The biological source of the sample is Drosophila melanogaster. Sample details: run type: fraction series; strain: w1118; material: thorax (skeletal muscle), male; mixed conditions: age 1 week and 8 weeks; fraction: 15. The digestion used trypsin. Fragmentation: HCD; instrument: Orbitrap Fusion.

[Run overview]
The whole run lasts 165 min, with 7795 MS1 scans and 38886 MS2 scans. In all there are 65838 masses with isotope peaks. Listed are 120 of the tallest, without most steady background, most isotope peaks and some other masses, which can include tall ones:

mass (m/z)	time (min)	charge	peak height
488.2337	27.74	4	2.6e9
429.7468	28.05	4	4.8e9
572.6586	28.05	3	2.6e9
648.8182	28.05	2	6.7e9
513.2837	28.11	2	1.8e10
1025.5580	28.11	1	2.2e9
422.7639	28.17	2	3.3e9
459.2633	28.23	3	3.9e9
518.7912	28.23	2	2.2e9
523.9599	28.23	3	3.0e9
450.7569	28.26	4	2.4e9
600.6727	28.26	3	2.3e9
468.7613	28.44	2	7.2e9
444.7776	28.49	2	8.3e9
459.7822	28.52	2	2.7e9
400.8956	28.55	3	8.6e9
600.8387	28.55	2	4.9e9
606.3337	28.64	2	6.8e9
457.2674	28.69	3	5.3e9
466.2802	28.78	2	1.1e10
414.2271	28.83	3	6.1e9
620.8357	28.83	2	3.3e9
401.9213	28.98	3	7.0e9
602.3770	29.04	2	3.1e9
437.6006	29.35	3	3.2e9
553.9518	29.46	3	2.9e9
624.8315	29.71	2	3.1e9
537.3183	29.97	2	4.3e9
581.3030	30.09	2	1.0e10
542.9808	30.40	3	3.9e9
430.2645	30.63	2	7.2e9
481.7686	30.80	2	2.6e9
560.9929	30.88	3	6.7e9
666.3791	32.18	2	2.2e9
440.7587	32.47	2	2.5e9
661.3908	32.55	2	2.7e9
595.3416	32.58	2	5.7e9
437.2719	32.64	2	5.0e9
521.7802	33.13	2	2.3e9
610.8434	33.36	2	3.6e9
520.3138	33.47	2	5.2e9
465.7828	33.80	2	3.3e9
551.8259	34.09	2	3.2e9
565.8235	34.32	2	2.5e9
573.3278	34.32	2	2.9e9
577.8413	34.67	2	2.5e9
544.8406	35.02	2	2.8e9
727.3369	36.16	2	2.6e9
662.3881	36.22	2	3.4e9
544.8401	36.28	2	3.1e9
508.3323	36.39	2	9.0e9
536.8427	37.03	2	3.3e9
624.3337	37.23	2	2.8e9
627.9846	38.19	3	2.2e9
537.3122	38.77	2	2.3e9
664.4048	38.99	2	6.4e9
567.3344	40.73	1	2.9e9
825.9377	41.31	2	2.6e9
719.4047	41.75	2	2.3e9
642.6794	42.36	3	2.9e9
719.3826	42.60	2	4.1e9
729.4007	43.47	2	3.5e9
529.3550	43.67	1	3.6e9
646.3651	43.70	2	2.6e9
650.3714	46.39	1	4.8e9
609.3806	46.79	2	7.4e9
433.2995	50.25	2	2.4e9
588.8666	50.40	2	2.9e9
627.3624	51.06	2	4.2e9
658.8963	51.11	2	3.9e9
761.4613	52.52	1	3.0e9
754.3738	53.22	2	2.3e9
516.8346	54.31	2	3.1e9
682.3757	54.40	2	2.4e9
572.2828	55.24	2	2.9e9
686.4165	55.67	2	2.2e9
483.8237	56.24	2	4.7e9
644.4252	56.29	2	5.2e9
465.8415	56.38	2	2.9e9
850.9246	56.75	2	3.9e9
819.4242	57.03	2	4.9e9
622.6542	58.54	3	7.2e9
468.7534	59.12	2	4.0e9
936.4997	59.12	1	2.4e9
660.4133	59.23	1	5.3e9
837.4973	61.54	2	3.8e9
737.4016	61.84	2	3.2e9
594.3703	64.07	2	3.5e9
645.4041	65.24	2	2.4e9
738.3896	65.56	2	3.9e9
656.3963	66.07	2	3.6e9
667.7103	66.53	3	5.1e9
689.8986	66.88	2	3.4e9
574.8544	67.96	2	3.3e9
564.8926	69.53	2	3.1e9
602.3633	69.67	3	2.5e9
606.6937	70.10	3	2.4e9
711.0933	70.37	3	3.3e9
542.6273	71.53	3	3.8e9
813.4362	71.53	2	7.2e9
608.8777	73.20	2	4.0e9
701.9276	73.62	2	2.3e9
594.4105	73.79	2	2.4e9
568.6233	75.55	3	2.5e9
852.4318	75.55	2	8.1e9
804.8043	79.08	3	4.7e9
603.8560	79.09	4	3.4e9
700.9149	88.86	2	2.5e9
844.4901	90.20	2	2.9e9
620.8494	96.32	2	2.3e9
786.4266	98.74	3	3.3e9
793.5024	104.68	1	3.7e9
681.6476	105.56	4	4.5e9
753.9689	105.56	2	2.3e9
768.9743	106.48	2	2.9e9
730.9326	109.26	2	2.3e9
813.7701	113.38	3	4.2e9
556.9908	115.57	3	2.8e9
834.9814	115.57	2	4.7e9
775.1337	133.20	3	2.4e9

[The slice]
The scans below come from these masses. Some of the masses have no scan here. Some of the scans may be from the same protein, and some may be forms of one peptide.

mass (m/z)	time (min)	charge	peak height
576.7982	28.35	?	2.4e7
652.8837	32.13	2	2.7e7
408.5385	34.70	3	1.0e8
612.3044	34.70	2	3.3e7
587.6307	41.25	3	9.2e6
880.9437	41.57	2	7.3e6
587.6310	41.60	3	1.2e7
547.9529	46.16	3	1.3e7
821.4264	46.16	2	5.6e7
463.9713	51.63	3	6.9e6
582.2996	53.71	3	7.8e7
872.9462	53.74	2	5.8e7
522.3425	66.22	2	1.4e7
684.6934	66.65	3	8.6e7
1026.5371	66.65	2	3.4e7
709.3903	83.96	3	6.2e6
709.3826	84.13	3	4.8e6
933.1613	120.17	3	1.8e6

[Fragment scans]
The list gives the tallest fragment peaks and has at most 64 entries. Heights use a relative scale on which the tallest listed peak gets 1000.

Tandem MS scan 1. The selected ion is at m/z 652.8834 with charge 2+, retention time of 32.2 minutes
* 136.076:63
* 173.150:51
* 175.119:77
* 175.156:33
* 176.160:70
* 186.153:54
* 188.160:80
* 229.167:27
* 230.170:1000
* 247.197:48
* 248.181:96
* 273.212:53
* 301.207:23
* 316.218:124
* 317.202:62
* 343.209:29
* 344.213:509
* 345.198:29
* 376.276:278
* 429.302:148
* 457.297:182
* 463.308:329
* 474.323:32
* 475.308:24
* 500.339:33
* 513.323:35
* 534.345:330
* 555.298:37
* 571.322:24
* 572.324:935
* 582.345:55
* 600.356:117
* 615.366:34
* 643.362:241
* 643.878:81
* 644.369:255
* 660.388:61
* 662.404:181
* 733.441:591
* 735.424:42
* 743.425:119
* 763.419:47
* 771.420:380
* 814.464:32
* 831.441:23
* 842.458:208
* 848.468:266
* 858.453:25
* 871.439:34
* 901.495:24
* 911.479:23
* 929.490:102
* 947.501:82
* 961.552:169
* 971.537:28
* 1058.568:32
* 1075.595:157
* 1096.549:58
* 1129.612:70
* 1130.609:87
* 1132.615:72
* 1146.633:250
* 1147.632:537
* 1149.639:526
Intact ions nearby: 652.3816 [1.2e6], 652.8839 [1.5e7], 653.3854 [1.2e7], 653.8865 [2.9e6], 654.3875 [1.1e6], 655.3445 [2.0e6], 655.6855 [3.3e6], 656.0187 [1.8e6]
Annotated peaks: 230.170 intact tag; 572.324 b3; 733.441 y5; 344.213 b1; 771.420 b5; 534.345 y3; 463.308 y2; 376.276 y1; 848.468 y6; 644.369 precursor-17^2+; 643.362 b4; 842.458 b6; 457.297 b2; 662.404 y4; 961.552 y7; 429.302 a2; 316.218 a1; 743.425 a5; 929.490 b7; 643.878 precursor-18^2+; 555.298 b3-17; 615.366 a4; 814.464 a6; 901.495 a7; 831.441 y6-17; 911.479 b7-18
Candidate: [TMT6plex]-NLDAQASK[TMT6plex]
Posterior probability: 99%

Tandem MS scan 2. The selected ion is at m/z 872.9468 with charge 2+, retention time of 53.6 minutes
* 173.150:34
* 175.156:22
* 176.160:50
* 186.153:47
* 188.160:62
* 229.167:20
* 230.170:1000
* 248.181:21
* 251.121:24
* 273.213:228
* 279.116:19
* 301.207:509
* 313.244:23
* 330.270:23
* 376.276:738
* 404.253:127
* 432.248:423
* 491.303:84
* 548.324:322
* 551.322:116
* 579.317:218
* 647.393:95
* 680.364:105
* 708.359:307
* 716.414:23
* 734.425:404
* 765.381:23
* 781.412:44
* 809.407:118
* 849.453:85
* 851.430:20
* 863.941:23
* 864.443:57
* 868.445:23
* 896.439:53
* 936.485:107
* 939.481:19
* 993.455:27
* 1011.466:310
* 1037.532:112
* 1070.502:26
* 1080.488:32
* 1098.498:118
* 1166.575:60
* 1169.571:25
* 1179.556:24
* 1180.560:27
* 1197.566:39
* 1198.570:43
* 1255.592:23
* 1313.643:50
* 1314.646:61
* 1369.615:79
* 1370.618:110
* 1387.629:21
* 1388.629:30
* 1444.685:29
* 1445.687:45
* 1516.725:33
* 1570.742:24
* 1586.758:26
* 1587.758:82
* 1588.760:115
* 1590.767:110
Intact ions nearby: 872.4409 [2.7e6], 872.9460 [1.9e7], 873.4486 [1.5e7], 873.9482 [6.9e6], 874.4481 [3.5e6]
Annotated peaks: 230.170 intact tag; 376.276 y1; 301.207 b1; 432.248 b2; 734.425 y5; 548.324 y3; 1011.466 b7; 708.359 b4; 273.213 a1; 579.317 b3; 404.253 a2; 1098.498 b8; 809.407 b5; 551.322 a3; 1037.532 y8; 1370.618 b11 M+1; 936.485 y7; 680.364 a4; 647.393 y4; 849.453 y6; 491.303 y2; 1369.615 b11; 1314.646 y10 M+1; 1166.575 y9; 896.439 b6; 1313.643 y10; 1445.687 y11 M+1; 781.412 a5; 1198.570 b9 M+1; 1197.566 b9; 1080.488 b8-18; 1444.685 y11; 1180.560 b9-18 M+1; 993.455 b7-18; 1070.502 a8; 1169.571 a9; 251.121 int. MF-28; 1179.556 b9-18; 716.414 y5-18; 863.941 precursor-18^2+; 868.445 a6; 279.116 int. MF
Candidate: [TMT6plex]-AMFETSDSVGDK[TMT6plex]
Posterior probability: 99%

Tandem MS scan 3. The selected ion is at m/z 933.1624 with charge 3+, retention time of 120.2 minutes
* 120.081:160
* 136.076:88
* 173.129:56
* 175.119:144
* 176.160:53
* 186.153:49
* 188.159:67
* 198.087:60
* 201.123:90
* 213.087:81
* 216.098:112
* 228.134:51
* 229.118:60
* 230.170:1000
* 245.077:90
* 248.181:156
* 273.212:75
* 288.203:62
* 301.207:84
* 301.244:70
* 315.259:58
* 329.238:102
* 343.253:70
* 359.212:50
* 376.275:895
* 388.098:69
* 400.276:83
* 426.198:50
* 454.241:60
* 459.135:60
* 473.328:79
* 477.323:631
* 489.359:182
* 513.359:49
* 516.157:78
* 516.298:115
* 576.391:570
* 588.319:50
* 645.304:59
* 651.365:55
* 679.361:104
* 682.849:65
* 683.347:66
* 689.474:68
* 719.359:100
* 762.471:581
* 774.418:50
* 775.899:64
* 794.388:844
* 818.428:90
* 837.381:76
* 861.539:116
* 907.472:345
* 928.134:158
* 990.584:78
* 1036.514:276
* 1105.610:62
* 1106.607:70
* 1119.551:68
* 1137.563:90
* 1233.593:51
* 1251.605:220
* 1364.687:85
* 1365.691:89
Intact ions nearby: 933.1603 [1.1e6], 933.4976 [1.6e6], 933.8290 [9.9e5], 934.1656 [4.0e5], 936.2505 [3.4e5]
Annotated peaks: 230.170 intact tag; 376.275 y1; 794.388 b5; 477.323 y2; 762.471 y4; 576.391 y3; 907.472 b6; 1036.514 b7; 1251.605 b9; 861.539 y5; 516.298 b3; 216.098 int. TN; 679.361 b4; 1137.563 b8; 201.123 int. SL; 245.077 int. DE; 1365.691 b10 M+1; 136.076 Imm-Y; 1364.687 b10; 301.207 b1; 990.584 y6; 273.212 a1; 1106.607 y7 M+1; 1119.551 b8-18; 1105.610 y7; 198.087 int. TN-18; 229.118 int. DI; 173.129 int. SL-28; 651.365 a4; 228.134 int. NI; 1233.593 b9-18
Candidate: [TMT6plex]-ATNYDIETNIQSLDEVWVTK[TMT6plex]
Posterior probability: 99%

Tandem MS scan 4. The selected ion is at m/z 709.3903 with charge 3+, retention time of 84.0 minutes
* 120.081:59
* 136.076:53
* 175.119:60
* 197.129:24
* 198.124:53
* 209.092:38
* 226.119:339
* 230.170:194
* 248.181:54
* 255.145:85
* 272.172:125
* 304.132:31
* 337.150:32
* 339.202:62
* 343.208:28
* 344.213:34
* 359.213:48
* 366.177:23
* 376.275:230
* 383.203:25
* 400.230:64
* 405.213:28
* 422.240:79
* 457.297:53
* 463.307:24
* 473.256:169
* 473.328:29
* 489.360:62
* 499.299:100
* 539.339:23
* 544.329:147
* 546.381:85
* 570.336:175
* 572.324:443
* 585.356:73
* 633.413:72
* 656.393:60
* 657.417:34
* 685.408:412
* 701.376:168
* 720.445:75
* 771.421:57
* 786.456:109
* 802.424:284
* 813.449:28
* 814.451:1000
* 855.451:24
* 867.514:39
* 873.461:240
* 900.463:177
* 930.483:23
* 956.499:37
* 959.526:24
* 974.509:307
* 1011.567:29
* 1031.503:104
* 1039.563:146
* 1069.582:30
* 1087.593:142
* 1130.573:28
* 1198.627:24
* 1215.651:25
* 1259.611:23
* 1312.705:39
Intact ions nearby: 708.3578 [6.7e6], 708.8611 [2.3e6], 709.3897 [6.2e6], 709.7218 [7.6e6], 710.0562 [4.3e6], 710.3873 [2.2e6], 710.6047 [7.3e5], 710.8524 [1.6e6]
Annotated peaks: 814.451 b5; 572.324 b3; 685.408 b4; 226.119 int. PQ; 974.509 y9; 802.424 y7; 873.461 y8; 230.170 intact tag; 570.336 y5; 473.256 b2; 701.376 y6; 544.329 a3; 1039.563 b7; 1087.593 y10; 272.172 y2; 786.456 a5; 499.299 y4; 255.145 y2-17; 400.230 y3; 339.202 int. PQL; 175.119 y1; 198.124 int. PQ-28; 359.213 b1; 1312.705 y12; 956.499 y9-18; 657.417 a4; 304.132 int. ATM; 1069.582 y10-18; 1011.567 a7; 383.203 y3-17; 1215.651 y11; 1198.627 y11-17; 855.451 y8-18
Candidate: [TMT6plex]-ENVLEPQLTATMAVQPR
Posterior probability: 99%

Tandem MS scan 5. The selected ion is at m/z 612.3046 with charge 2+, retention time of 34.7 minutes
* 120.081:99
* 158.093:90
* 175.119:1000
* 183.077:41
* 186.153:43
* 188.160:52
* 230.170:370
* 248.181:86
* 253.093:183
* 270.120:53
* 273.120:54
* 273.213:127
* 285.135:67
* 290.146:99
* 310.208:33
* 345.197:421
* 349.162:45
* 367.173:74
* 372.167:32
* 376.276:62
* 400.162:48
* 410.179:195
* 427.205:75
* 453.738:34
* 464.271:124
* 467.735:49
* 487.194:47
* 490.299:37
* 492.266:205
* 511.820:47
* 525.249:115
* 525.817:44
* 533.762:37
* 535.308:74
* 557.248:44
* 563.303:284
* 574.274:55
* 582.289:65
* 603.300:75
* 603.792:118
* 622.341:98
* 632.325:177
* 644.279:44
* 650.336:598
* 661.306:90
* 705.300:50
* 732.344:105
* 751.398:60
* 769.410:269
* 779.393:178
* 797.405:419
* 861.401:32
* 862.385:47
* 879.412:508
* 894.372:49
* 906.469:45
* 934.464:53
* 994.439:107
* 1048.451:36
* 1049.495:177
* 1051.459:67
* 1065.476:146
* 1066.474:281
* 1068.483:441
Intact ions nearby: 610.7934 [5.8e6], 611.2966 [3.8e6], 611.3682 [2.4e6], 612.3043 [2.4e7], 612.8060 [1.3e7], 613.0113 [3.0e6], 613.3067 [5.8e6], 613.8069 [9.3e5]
Annotated peaks: 175.119 y1; 650.336 b4; 879.412 y7; 345.197 b1; 797.405 b5; 230.170 intact tag; 563.303 b3; 769.410 a5; 492.266 b2; 410.179 y3-17; 253.093 int. HD; 779.393 b5-18; 1049.495 b7; 632.325 b4-18; 464.271 a2; 603.792 precursor-17^2+; 525.249 b7^2+; 732.344 y6; 290.146 y2; 120.081 Imm-F; 622.341 a4; 661.306 y5; 158.093 y1-17; 427.205 y3; 603.300 precursor-18^2+; 535.308 a3; 285.135 int. FH; 574.274 y4; 273.120 y2-17; 934.464 b6; 467.735 b6^2+; 400.162 int. FHD; 487.194 int. SFHD; 862.385 y7-17; 906.469 a6; 644.279 y5-17; 557.248 y4-17; 372.167 int. SFH; 861.401 y7-18
Candidate: [TMT6plex]-DFASFHDR
Posterior probability: 99%

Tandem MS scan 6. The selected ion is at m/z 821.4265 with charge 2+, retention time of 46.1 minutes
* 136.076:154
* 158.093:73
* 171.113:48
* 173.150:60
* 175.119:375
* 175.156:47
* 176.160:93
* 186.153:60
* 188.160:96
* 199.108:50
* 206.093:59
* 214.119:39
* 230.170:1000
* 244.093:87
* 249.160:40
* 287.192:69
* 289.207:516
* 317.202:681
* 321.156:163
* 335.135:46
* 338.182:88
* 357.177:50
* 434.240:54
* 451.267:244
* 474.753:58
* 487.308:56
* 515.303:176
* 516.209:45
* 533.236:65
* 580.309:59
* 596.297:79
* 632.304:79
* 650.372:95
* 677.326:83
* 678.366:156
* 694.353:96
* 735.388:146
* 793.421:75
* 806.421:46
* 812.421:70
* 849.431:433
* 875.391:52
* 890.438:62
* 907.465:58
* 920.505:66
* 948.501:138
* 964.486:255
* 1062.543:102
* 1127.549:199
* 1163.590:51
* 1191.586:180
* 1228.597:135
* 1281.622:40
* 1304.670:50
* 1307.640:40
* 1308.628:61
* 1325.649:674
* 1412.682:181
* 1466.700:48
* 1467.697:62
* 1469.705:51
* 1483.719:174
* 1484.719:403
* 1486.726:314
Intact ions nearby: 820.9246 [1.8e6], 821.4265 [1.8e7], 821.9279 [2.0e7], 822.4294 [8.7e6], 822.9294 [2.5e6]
Annotated peaks: 230.170 intact tag; 317.202 b1; 1325.649 y11; 289.207 a1; 849.431 b6; 175.119 y1; 964.486 y8; 451.267 y3; 1127.549 y9; 1191.586 b9; 515.303 b3; 321.156 y2-17; 678.366 b4; 136.076 Imm-Y; 735.388 b5; 948.501 b7; 1228.597 y10; 1062.543 b8; 694.353 y5; 650.372 a4; 338.182 y2; 244.093 int. NE; 677.326 y5-17; 632.304 int. PTYGNV; 793.421 y6; 158.093 y1-17; 812.421 precursor-18^2+; 920.505 a7; 533.236 int. PTYGN; 890.438 y7-17; 1308.628 y11-17; 580.309 y4; 907.465 y7; 487.308 a3; 434.240 y3-17; 1163.590 a9; 357.177 int. NEL; 199.108 int. PT; 1304.670 b10; 171.113 int. PT-28; 335.135 int. YGN; 1307.640 y11-18; 214.119 int. NV
Candidate: [TMT6plex]-SPTYGNVNELYR
Posterior probability: 99%

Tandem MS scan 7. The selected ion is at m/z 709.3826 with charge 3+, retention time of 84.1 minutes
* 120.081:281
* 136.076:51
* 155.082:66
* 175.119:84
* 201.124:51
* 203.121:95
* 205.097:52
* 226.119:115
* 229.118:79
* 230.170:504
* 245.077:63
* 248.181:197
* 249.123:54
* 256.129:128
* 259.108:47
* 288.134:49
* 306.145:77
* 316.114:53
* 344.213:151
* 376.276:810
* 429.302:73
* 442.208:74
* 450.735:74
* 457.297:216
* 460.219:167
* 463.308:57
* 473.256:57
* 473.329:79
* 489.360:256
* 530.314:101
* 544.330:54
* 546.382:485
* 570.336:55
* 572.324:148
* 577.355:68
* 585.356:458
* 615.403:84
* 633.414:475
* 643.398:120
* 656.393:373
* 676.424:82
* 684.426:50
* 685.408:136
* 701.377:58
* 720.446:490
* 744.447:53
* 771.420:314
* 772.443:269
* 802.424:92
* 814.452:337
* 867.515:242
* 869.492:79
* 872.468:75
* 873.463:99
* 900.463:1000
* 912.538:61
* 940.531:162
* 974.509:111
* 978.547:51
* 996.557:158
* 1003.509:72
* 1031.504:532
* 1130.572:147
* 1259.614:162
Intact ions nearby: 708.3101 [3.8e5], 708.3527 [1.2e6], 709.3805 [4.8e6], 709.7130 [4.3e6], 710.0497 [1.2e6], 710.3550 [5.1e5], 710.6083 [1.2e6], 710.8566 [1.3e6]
Same precursor as scan 4 and at about the same time. Shared peaks include scan 4's b4, b5, y1, y5, y6, y7, y8 and y9.
Annotated peaks: 230.170 intact tag; 814.452 b5; 572.324 b3; 685.408 b4; 974.509 y9; 873.463 y8; 802.424 y7; 175.119 y1; 701.377 y6; 473.256 b2; 570.336 y5; 544.330 a3
Candidate: [TMT6plex]-ENVLEPQLTATMAVQPR
Posterior probability: 90%

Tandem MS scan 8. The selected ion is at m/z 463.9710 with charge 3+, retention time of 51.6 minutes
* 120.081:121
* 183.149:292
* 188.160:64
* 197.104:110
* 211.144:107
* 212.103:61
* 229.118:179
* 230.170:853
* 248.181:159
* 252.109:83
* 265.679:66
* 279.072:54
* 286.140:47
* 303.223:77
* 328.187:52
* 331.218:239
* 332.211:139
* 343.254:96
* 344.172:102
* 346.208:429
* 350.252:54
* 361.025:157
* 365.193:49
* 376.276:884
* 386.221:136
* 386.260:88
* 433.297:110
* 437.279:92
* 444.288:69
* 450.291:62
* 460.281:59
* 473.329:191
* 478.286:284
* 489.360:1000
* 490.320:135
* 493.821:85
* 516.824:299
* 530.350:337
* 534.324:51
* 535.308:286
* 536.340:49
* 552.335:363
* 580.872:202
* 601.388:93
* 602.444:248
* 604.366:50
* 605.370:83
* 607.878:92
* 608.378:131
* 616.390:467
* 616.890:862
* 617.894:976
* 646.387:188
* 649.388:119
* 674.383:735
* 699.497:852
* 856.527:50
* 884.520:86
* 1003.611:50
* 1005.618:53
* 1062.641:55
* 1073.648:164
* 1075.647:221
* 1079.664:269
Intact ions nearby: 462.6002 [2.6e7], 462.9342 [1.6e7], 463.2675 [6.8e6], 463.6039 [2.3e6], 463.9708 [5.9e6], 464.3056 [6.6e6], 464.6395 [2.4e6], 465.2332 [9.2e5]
Annotated peaks: 489.360 y2; 376.276 y1; 230.170 intact tag; 699.497 y4; 674.383 b4-17; 346.208 b4^2+; 530.350 y7^2+; 183.149 int. PI-28; 535.308 b3; 478.286 b2; 602.444 y3; 331.218 b1; 386.221 b5-17^2+; 120.081 Imm-F; 211.144 int. PI; 884.520 b6-17; 303.223 a1; 450.291 a2; 350.252 y4^2+
Candidate: [TMT6plex]-TFGRPILK[TMT6plex]
Posterior probability: 99%

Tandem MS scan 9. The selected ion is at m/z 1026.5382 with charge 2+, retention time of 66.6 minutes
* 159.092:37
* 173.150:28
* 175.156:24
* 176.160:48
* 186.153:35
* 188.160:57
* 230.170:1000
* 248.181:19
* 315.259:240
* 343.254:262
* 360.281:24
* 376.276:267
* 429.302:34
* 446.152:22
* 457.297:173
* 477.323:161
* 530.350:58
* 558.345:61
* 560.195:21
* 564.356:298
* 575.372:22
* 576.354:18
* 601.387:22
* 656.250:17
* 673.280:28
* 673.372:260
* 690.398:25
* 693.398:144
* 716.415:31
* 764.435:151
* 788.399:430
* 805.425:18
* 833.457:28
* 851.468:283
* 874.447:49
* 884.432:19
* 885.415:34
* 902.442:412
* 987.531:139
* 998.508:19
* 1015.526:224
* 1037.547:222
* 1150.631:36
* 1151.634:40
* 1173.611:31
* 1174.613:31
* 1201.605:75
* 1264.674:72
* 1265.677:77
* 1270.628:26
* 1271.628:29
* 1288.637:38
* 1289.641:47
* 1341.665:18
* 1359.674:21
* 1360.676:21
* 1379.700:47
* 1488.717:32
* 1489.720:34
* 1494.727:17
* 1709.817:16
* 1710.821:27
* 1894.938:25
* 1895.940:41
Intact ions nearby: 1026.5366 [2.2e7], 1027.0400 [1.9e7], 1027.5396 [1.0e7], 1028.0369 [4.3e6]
Annotated peaks: 230.170 intact tag; 788.399 b5; 902.442 b6; 564.356 y3; 851.468 y6; 376.276 y1; 343.254 b1; 673.372 b4; 315.259 a1; 1015.526 b7; 1037.547 y7; 457.297 b2; 477.323 y2; 764.435 y5; 693.398 y4; 987.531 a7; 1265.677 y9 M+1; 1201.605 b8; 1264.674 y9; 558.345 b3; 530.350 a3; 874.447 a6; 1379.700 y10; 1289.641 b9 M+1; 1151.634 y8 M+1; 1288.637 b9; 159.092 Imm-W; 1150.631 y8; 429.302 a2; 885.415 b6-17; 1489.720 b11 M+1; 1488.717 b11; 1174.613 a8 M+1; 1173.611 a8; 1271.628 b9-18 M+1; 833.457 y6-18; 1710.821 y13 M+1; 1270.628 b9-18; 446.152 int. NTDD; 1360.676 b10 M+1; 1359.674 b10; 884.432 b6-18; 998.508 b7-17; 1341.665 b10-18; 1494.727 y11; 1709.817 y13
Candidate: [TMT6plex]-INTDDNIWSAESTK[TMT6plex]
Posterior probability: 99%

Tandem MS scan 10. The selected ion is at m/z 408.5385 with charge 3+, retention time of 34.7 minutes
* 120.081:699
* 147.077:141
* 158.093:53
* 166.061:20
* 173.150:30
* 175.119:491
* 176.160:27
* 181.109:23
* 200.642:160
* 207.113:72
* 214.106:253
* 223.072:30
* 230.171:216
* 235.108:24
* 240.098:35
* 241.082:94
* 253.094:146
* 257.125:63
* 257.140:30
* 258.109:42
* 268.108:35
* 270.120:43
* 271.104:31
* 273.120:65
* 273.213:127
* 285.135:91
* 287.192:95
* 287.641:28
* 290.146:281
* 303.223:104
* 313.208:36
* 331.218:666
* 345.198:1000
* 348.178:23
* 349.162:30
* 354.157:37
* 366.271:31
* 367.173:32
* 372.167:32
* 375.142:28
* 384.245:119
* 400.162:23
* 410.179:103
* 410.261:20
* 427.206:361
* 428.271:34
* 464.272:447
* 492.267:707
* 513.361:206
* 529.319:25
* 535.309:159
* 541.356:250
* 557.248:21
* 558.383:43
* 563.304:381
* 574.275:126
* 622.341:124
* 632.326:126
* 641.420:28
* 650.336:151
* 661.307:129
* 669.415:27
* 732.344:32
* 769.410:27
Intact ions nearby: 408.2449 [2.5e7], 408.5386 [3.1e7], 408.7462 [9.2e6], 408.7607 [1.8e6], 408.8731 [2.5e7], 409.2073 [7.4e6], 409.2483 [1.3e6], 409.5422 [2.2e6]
Same neutral mass as scan 5, in a different charge state and at about the same time. Recurring here: that scan's b3, b4, y1, y2, y3, y4, y5 and y6.
Annotated peaks: 345.198 b1; 492.267 b2; 120.081 Imm-F; 175.119 y1; 464.272 a2; 563.304 b3; 427.206 y3; 290.146 y2; 214.106 y3^2+; 230.171 intact tag; 535.309 a3; 650.336 b4; 253.094 int. HD; 661.307 y5; 632.326 b4-18; 574.275 y4; 622.341 a4; 410.179 y3-17; 285.135 int. FH; 207.113 int. SF-28; 273.120 y2-17; 158.093 y1-17; 354.157 int. SFH-18; 372.167 int. SFH; 732.344 y6; 257.140 int. FH-28; 287.641 y4^2+; 235.108 int. SF; 400.162 int. FHD; 557.248 y4-17
Candidate: [TMT6plex]-DFASFHDR
Posterior probability: 99%

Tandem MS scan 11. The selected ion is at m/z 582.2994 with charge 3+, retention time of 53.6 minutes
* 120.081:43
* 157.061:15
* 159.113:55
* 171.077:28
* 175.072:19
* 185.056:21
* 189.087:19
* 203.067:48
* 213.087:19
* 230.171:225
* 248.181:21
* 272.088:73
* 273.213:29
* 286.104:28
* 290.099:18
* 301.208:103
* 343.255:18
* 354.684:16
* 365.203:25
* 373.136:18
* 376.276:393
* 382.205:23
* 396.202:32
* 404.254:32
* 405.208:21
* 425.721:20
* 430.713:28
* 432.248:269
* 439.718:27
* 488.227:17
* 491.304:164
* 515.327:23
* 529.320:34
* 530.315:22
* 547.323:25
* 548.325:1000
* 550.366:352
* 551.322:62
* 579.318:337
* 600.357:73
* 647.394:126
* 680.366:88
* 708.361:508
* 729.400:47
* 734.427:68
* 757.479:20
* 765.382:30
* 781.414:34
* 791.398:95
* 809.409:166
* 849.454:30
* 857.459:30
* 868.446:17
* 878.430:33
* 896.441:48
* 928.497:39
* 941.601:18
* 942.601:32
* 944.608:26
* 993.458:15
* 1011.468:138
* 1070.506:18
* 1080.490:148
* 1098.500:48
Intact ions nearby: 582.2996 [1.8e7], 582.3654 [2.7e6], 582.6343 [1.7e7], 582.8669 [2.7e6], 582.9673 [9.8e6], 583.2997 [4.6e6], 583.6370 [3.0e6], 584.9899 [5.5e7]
The same neutral mass as scan 2, in a different charge state and at about the same time. The peaks in common include scan 2's b7, b8, y1, y2, y3, y4, y5 and y6.
Annotated peaks: 548.325 y3; 708.361 b4; 376.276 y1; 579.318 b3; 432.248 b2; 230.171 intact tag; 809.409 b5; 491.304 y2; 1080.490 b8-18; 1011.468 b7; 647.394 y4; 301.208 b1; 791.398 b5-18; 680.366 a4; 272.088 int. SDS-18; 734.427 y5; 551.322 a3; 203.067 int. SD; 896.441 b6; 1098.500 b8; 120.081 Imm-F; 781.414 a5; 878.430 b6-18; 404.254 a2; 849.454 y6; 273.213 a1; 171.077 int. TS-18; 530.315 y3-18; 185.056 int. SD-18; 189.087 int. TS; 175.072 int. SD-28; 1070.506 a8; 290.099 int. SDS; 868.446 a6; 993.458 b7-18
Candidate: [TMT6plex]-AMFETSDSVGDK[TMT6plex]
Posterior probability: 99%

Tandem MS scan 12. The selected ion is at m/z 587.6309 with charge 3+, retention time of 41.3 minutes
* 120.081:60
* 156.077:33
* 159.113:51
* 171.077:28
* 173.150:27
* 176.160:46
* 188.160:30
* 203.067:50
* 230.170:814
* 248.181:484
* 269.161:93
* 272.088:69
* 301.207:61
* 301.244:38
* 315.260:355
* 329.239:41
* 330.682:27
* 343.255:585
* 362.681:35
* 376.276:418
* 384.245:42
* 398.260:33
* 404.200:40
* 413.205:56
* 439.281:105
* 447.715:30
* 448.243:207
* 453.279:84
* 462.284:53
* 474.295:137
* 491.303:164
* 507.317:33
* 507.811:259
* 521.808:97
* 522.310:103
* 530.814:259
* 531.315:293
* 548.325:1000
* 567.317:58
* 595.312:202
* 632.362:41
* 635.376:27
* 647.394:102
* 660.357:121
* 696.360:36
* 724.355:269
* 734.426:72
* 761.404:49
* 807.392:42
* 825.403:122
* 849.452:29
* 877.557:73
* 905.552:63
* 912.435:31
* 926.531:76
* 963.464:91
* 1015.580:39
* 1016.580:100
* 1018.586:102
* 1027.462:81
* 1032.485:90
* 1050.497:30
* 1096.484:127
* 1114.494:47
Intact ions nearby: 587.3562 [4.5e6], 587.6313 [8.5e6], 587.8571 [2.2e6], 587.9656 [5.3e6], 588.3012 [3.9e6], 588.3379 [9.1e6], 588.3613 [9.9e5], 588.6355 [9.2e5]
Compared with scan 2, this peptide measures about 15.99 Da heavier. Shared peaks include scan 2's b1, y1, y2, y3, y4, y5 and y6. Shifted by that mass: that scan's b2 to 448.243, b3 to 595.312, b4 to 724.355, b5 to 825.403, b6 to 912.435.
Annotated peaks: 548.325 y3; 230.170 intact tag; 376.276 y1; 531.315 b3-64; 724.355 b4; 448.243 b2; 595.312 b3; 491.303 y2; 1096.484 b8-18; 825.403 b5; 660.357 b4-64; 647.394 y4; 963.464 b7-64; 1027.462 b7; 734.426 y5; 301.207 b1; 120.081 Imm-F; 567.317 a3; 761.404 b5-64; 1114.494 b8; 807.392 b5-18; 384.245 b2-64; 696.360 a4; 912.435 b6; 1050.497 b8-64; 849.452 y6
Candidate: [TMT6plex]-AM[Oxidation]FETSDSVGDK[TMT6plex]
Posterior probability: 99%

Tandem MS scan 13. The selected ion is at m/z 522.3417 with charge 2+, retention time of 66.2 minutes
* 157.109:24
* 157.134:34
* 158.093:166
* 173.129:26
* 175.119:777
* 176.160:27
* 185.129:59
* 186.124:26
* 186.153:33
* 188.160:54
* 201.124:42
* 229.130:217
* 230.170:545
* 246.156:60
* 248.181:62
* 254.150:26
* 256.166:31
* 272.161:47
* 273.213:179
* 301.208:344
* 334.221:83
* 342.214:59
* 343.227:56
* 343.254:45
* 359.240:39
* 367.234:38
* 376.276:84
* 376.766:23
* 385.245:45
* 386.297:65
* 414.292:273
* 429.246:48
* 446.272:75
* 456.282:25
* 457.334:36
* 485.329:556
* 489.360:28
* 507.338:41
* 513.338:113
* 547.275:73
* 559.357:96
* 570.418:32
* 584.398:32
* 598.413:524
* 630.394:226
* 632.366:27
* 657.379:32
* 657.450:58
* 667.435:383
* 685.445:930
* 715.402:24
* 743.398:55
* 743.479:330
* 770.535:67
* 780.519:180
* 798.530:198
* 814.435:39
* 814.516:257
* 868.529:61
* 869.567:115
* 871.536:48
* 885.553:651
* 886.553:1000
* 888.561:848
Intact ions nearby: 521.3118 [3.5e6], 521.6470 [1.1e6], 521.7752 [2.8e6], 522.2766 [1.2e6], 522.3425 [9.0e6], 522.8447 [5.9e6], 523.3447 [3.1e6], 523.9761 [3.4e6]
Annotated peaks: 685.445 b5; 175.119 y1; 485.329 b3; 230.170 intact tag; 598.413 b4; 667.435 b5-18; 301.208 b1; 743.479 y7; 414.292 b2; 630.394 y6; 229.130 y2-17; 798.530 b6; 780.519 b6-18; 273.213 a1; 158.093 y1-17; 869.567 b7; 513.338 precursor-18^2+; 559.357 y5; 446.272 y4; 770.535 a6; 386.297 a2; 246.156 y2; 342.214 y3-17; 185.129 int. LA; 657.450 a5; 429.246 y4-17; 272.161 int. ALS; 385.245 int. LALS; 201.124 int. LS; 359.240 y3; 457.334 a3; 157.134 int. LA-28; 570.418 a4; 173.129 int. LS-28; 254.150 int. ALS-18; 157.109 y1-18
Candidate: [TMT6plex]-ALALSLAR
Posterior probability: 99%

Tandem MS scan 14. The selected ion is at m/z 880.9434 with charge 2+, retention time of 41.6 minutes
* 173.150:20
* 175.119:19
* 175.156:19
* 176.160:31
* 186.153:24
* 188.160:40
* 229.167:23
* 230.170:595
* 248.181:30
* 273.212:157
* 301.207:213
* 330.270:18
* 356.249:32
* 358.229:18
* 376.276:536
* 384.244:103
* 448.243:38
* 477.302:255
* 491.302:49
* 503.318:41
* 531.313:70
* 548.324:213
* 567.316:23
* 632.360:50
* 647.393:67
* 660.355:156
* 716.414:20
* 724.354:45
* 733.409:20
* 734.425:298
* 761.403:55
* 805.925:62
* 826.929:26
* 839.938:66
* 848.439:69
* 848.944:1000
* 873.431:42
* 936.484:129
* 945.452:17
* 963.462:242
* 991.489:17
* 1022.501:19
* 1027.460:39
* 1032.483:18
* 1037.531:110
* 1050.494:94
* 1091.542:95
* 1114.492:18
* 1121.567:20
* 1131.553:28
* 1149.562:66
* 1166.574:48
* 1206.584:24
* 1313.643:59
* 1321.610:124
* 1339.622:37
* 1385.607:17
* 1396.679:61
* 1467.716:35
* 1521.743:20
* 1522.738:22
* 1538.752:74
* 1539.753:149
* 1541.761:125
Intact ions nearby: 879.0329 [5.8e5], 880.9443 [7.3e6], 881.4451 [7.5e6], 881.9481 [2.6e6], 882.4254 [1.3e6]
Same neutral mass as scan 12, at another charge and at about the same time. The peaks in common include scan 12's b4, b7, b8, y1, y2, y3, y4 and y5.
Annotated peaks: 848.944 precursor-64^2+; 230.170 intact tag; 376.276 y1; 734.425 y5; 963.462 b7-64; 548.324 y3; 301.207 b1; 273.212 a1; 660.355 b4-64; 936.484 y7; 1321.610 b11-64; 1037.531 y8; 384.244 b2-64; 1050.494 b8-64; 531.313 b3-64; 848.439 b6-64; 647.393 y4; 1149.562 b9-64; 1396.679 y11-64; 1313.643 y10; 761.403 b5-64; 491.302 y2; 1166.574 y9; 724.354 b4; 1027.460 b7; 448.243 b2; 1206.584 b10-64; 567.316 a3; 716.414 y5-18; 1114.492 b8; 1385.607 b11
Candidate: [TMT6plex]-AM[Oxidation]FETSDSVGDK[TMT6plex]
Posterior probability: 99%

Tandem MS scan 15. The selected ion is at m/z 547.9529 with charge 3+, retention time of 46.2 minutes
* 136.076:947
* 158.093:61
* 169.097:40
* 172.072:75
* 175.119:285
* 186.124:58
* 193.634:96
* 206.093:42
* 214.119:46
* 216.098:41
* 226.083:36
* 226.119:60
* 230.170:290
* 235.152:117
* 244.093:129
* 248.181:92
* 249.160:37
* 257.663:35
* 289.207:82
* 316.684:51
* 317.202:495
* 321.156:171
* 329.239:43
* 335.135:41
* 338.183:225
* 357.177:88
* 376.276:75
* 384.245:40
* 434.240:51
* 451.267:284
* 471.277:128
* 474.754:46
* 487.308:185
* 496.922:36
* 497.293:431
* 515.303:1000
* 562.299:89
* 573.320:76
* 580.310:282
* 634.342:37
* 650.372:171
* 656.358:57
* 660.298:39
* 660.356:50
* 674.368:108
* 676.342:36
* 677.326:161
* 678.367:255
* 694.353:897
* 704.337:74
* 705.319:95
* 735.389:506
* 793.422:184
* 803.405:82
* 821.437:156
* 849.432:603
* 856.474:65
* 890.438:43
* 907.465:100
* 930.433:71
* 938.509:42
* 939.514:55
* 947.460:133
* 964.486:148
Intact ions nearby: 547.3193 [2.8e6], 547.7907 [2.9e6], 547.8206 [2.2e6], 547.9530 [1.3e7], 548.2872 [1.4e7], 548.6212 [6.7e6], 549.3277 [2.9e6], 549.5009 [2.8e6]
Same neutral mass as scan 6, at another charge and at about the same time. Shared peaks include that scan's y1, y2, y3, y4, y5, y6, y7 and y8.
Annotated peaks: 515.303 b3; 136.076 Imm-Y; 694.353 y5; 849.432 b6; 735.389 b5; 317.202 b1; 497.293 b3-18; 230.170 intact tag; 175.119 y1; 451.267 y3; 580.310 y4; 678.367 b4; 338.183 y2; 487.308 a3; 793.422 y6; 321.156 y2-17; 650.372 a4; 677.326 y5-17; 821.437 a6; 964.486 y8; 947.460 y8-17; 244.093 int. NE; 907.465 y7; 562.299 y4-18; 357.177 int. NEL; 289.207 a1; 172.072 int. GN; 158.093 y1-17; 186.124 int. NV-28; 434.240 y3-17; 660.356 b4-18; 214.119 int. NV; 890.438 y7-17; 335.135 int. YGN; 216.098 int. NE-28; 676.342 y5-18; 226.083 int. NE-18
Candidate: [TMT6plex]-SPTYGNVNELYR
Posterior probability: 99%

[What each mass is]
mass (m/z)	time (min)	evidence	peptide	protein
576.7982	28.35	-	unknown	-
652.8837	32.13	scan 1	[TMT6plex]-NLDAQASK[TMT6plex]	4E-T
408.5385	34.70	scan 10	[TMT6plex]-DFASFHDR	Cyp6d5 (or a close relative)
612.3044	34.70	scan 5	[TMT6plex]-DFASFHDR	Cyp6d5 (or a close relative)
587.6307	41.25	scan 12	[TMT6plex]-AM[Oxidation]FETSDSVGDK[TMT6plex]	Cyp6d5
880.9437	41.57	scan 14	[TMT6plex]-AM[Oxidation]FETSDSVGDK[TMT6plex]	Cyp6d5
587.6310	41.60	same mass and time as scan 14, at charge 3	[TMT6plex]-AM[Oxidation]FETSDSVGDK[TMT6plex]	Cyp6d5
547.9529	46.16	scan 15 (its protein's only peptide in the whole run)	[TMT6plex]-SPTYGNVNELYR	AstC (rests on one peptide)
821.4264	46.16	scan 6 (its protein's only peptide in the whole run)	[TMT6plex]-SPTYGNVNELYR	AstC (rests on one peptide)
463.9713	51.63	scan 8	[TMT6plex]-TFGRPILK[TMT6plex]	4E-T
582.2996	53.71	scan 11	[TMT6plex]-AMFETSDSVGDK[TMT6plex]	Cyp6d5
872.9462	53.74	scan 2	[TMT6plex]-AMFETSDSVGDK[TMT6plex]	Cyp6d5
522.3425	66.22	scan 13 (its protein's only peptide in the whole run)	[TMT6plex]-ALALSLAR	Tep1 (rests on one peptide)
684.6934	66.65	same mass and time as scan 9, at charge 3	[TMT6plex]-INTDDNIWSAESTK[TMT6plex]	Cyp6d5
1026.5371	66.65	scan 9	[TMT6plex]-INTDDNIWSAESTK[TMT6plex]	Cyp6d5
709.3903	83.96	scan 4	[TMT6plex]-ENVLEPQLTATMAVQPR	4E-T
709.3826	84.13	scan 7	[TMT6plex]-ENVLEPQLTATMAVQPR	4E-T
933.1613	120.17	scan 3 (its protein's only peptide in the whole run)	[TMT6plex]-ATNYDIETNIQSLDEVWVTK[TMT6plex]	Rhau (rests on one peptide)

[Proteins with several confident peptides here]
- Scans 1, 4, 7 and 8: 3 peptides of Eukaryotic translation initiation factor 4E transporter (4E-T, Q8IH18). These scans cover residues 373-380, 762-778 and 822-829 of its 1010 residues.
- Scans 2, 5, 9, 10, 11, 12 and 14: 3 peptides of Probable cytochrome P450 6d5 (Cyp6d5, Q9VFP1). These scans cover residues 93-100, 141-152 and 280-293 of its 508 residues. 1 of the peptides could also come from a close relative.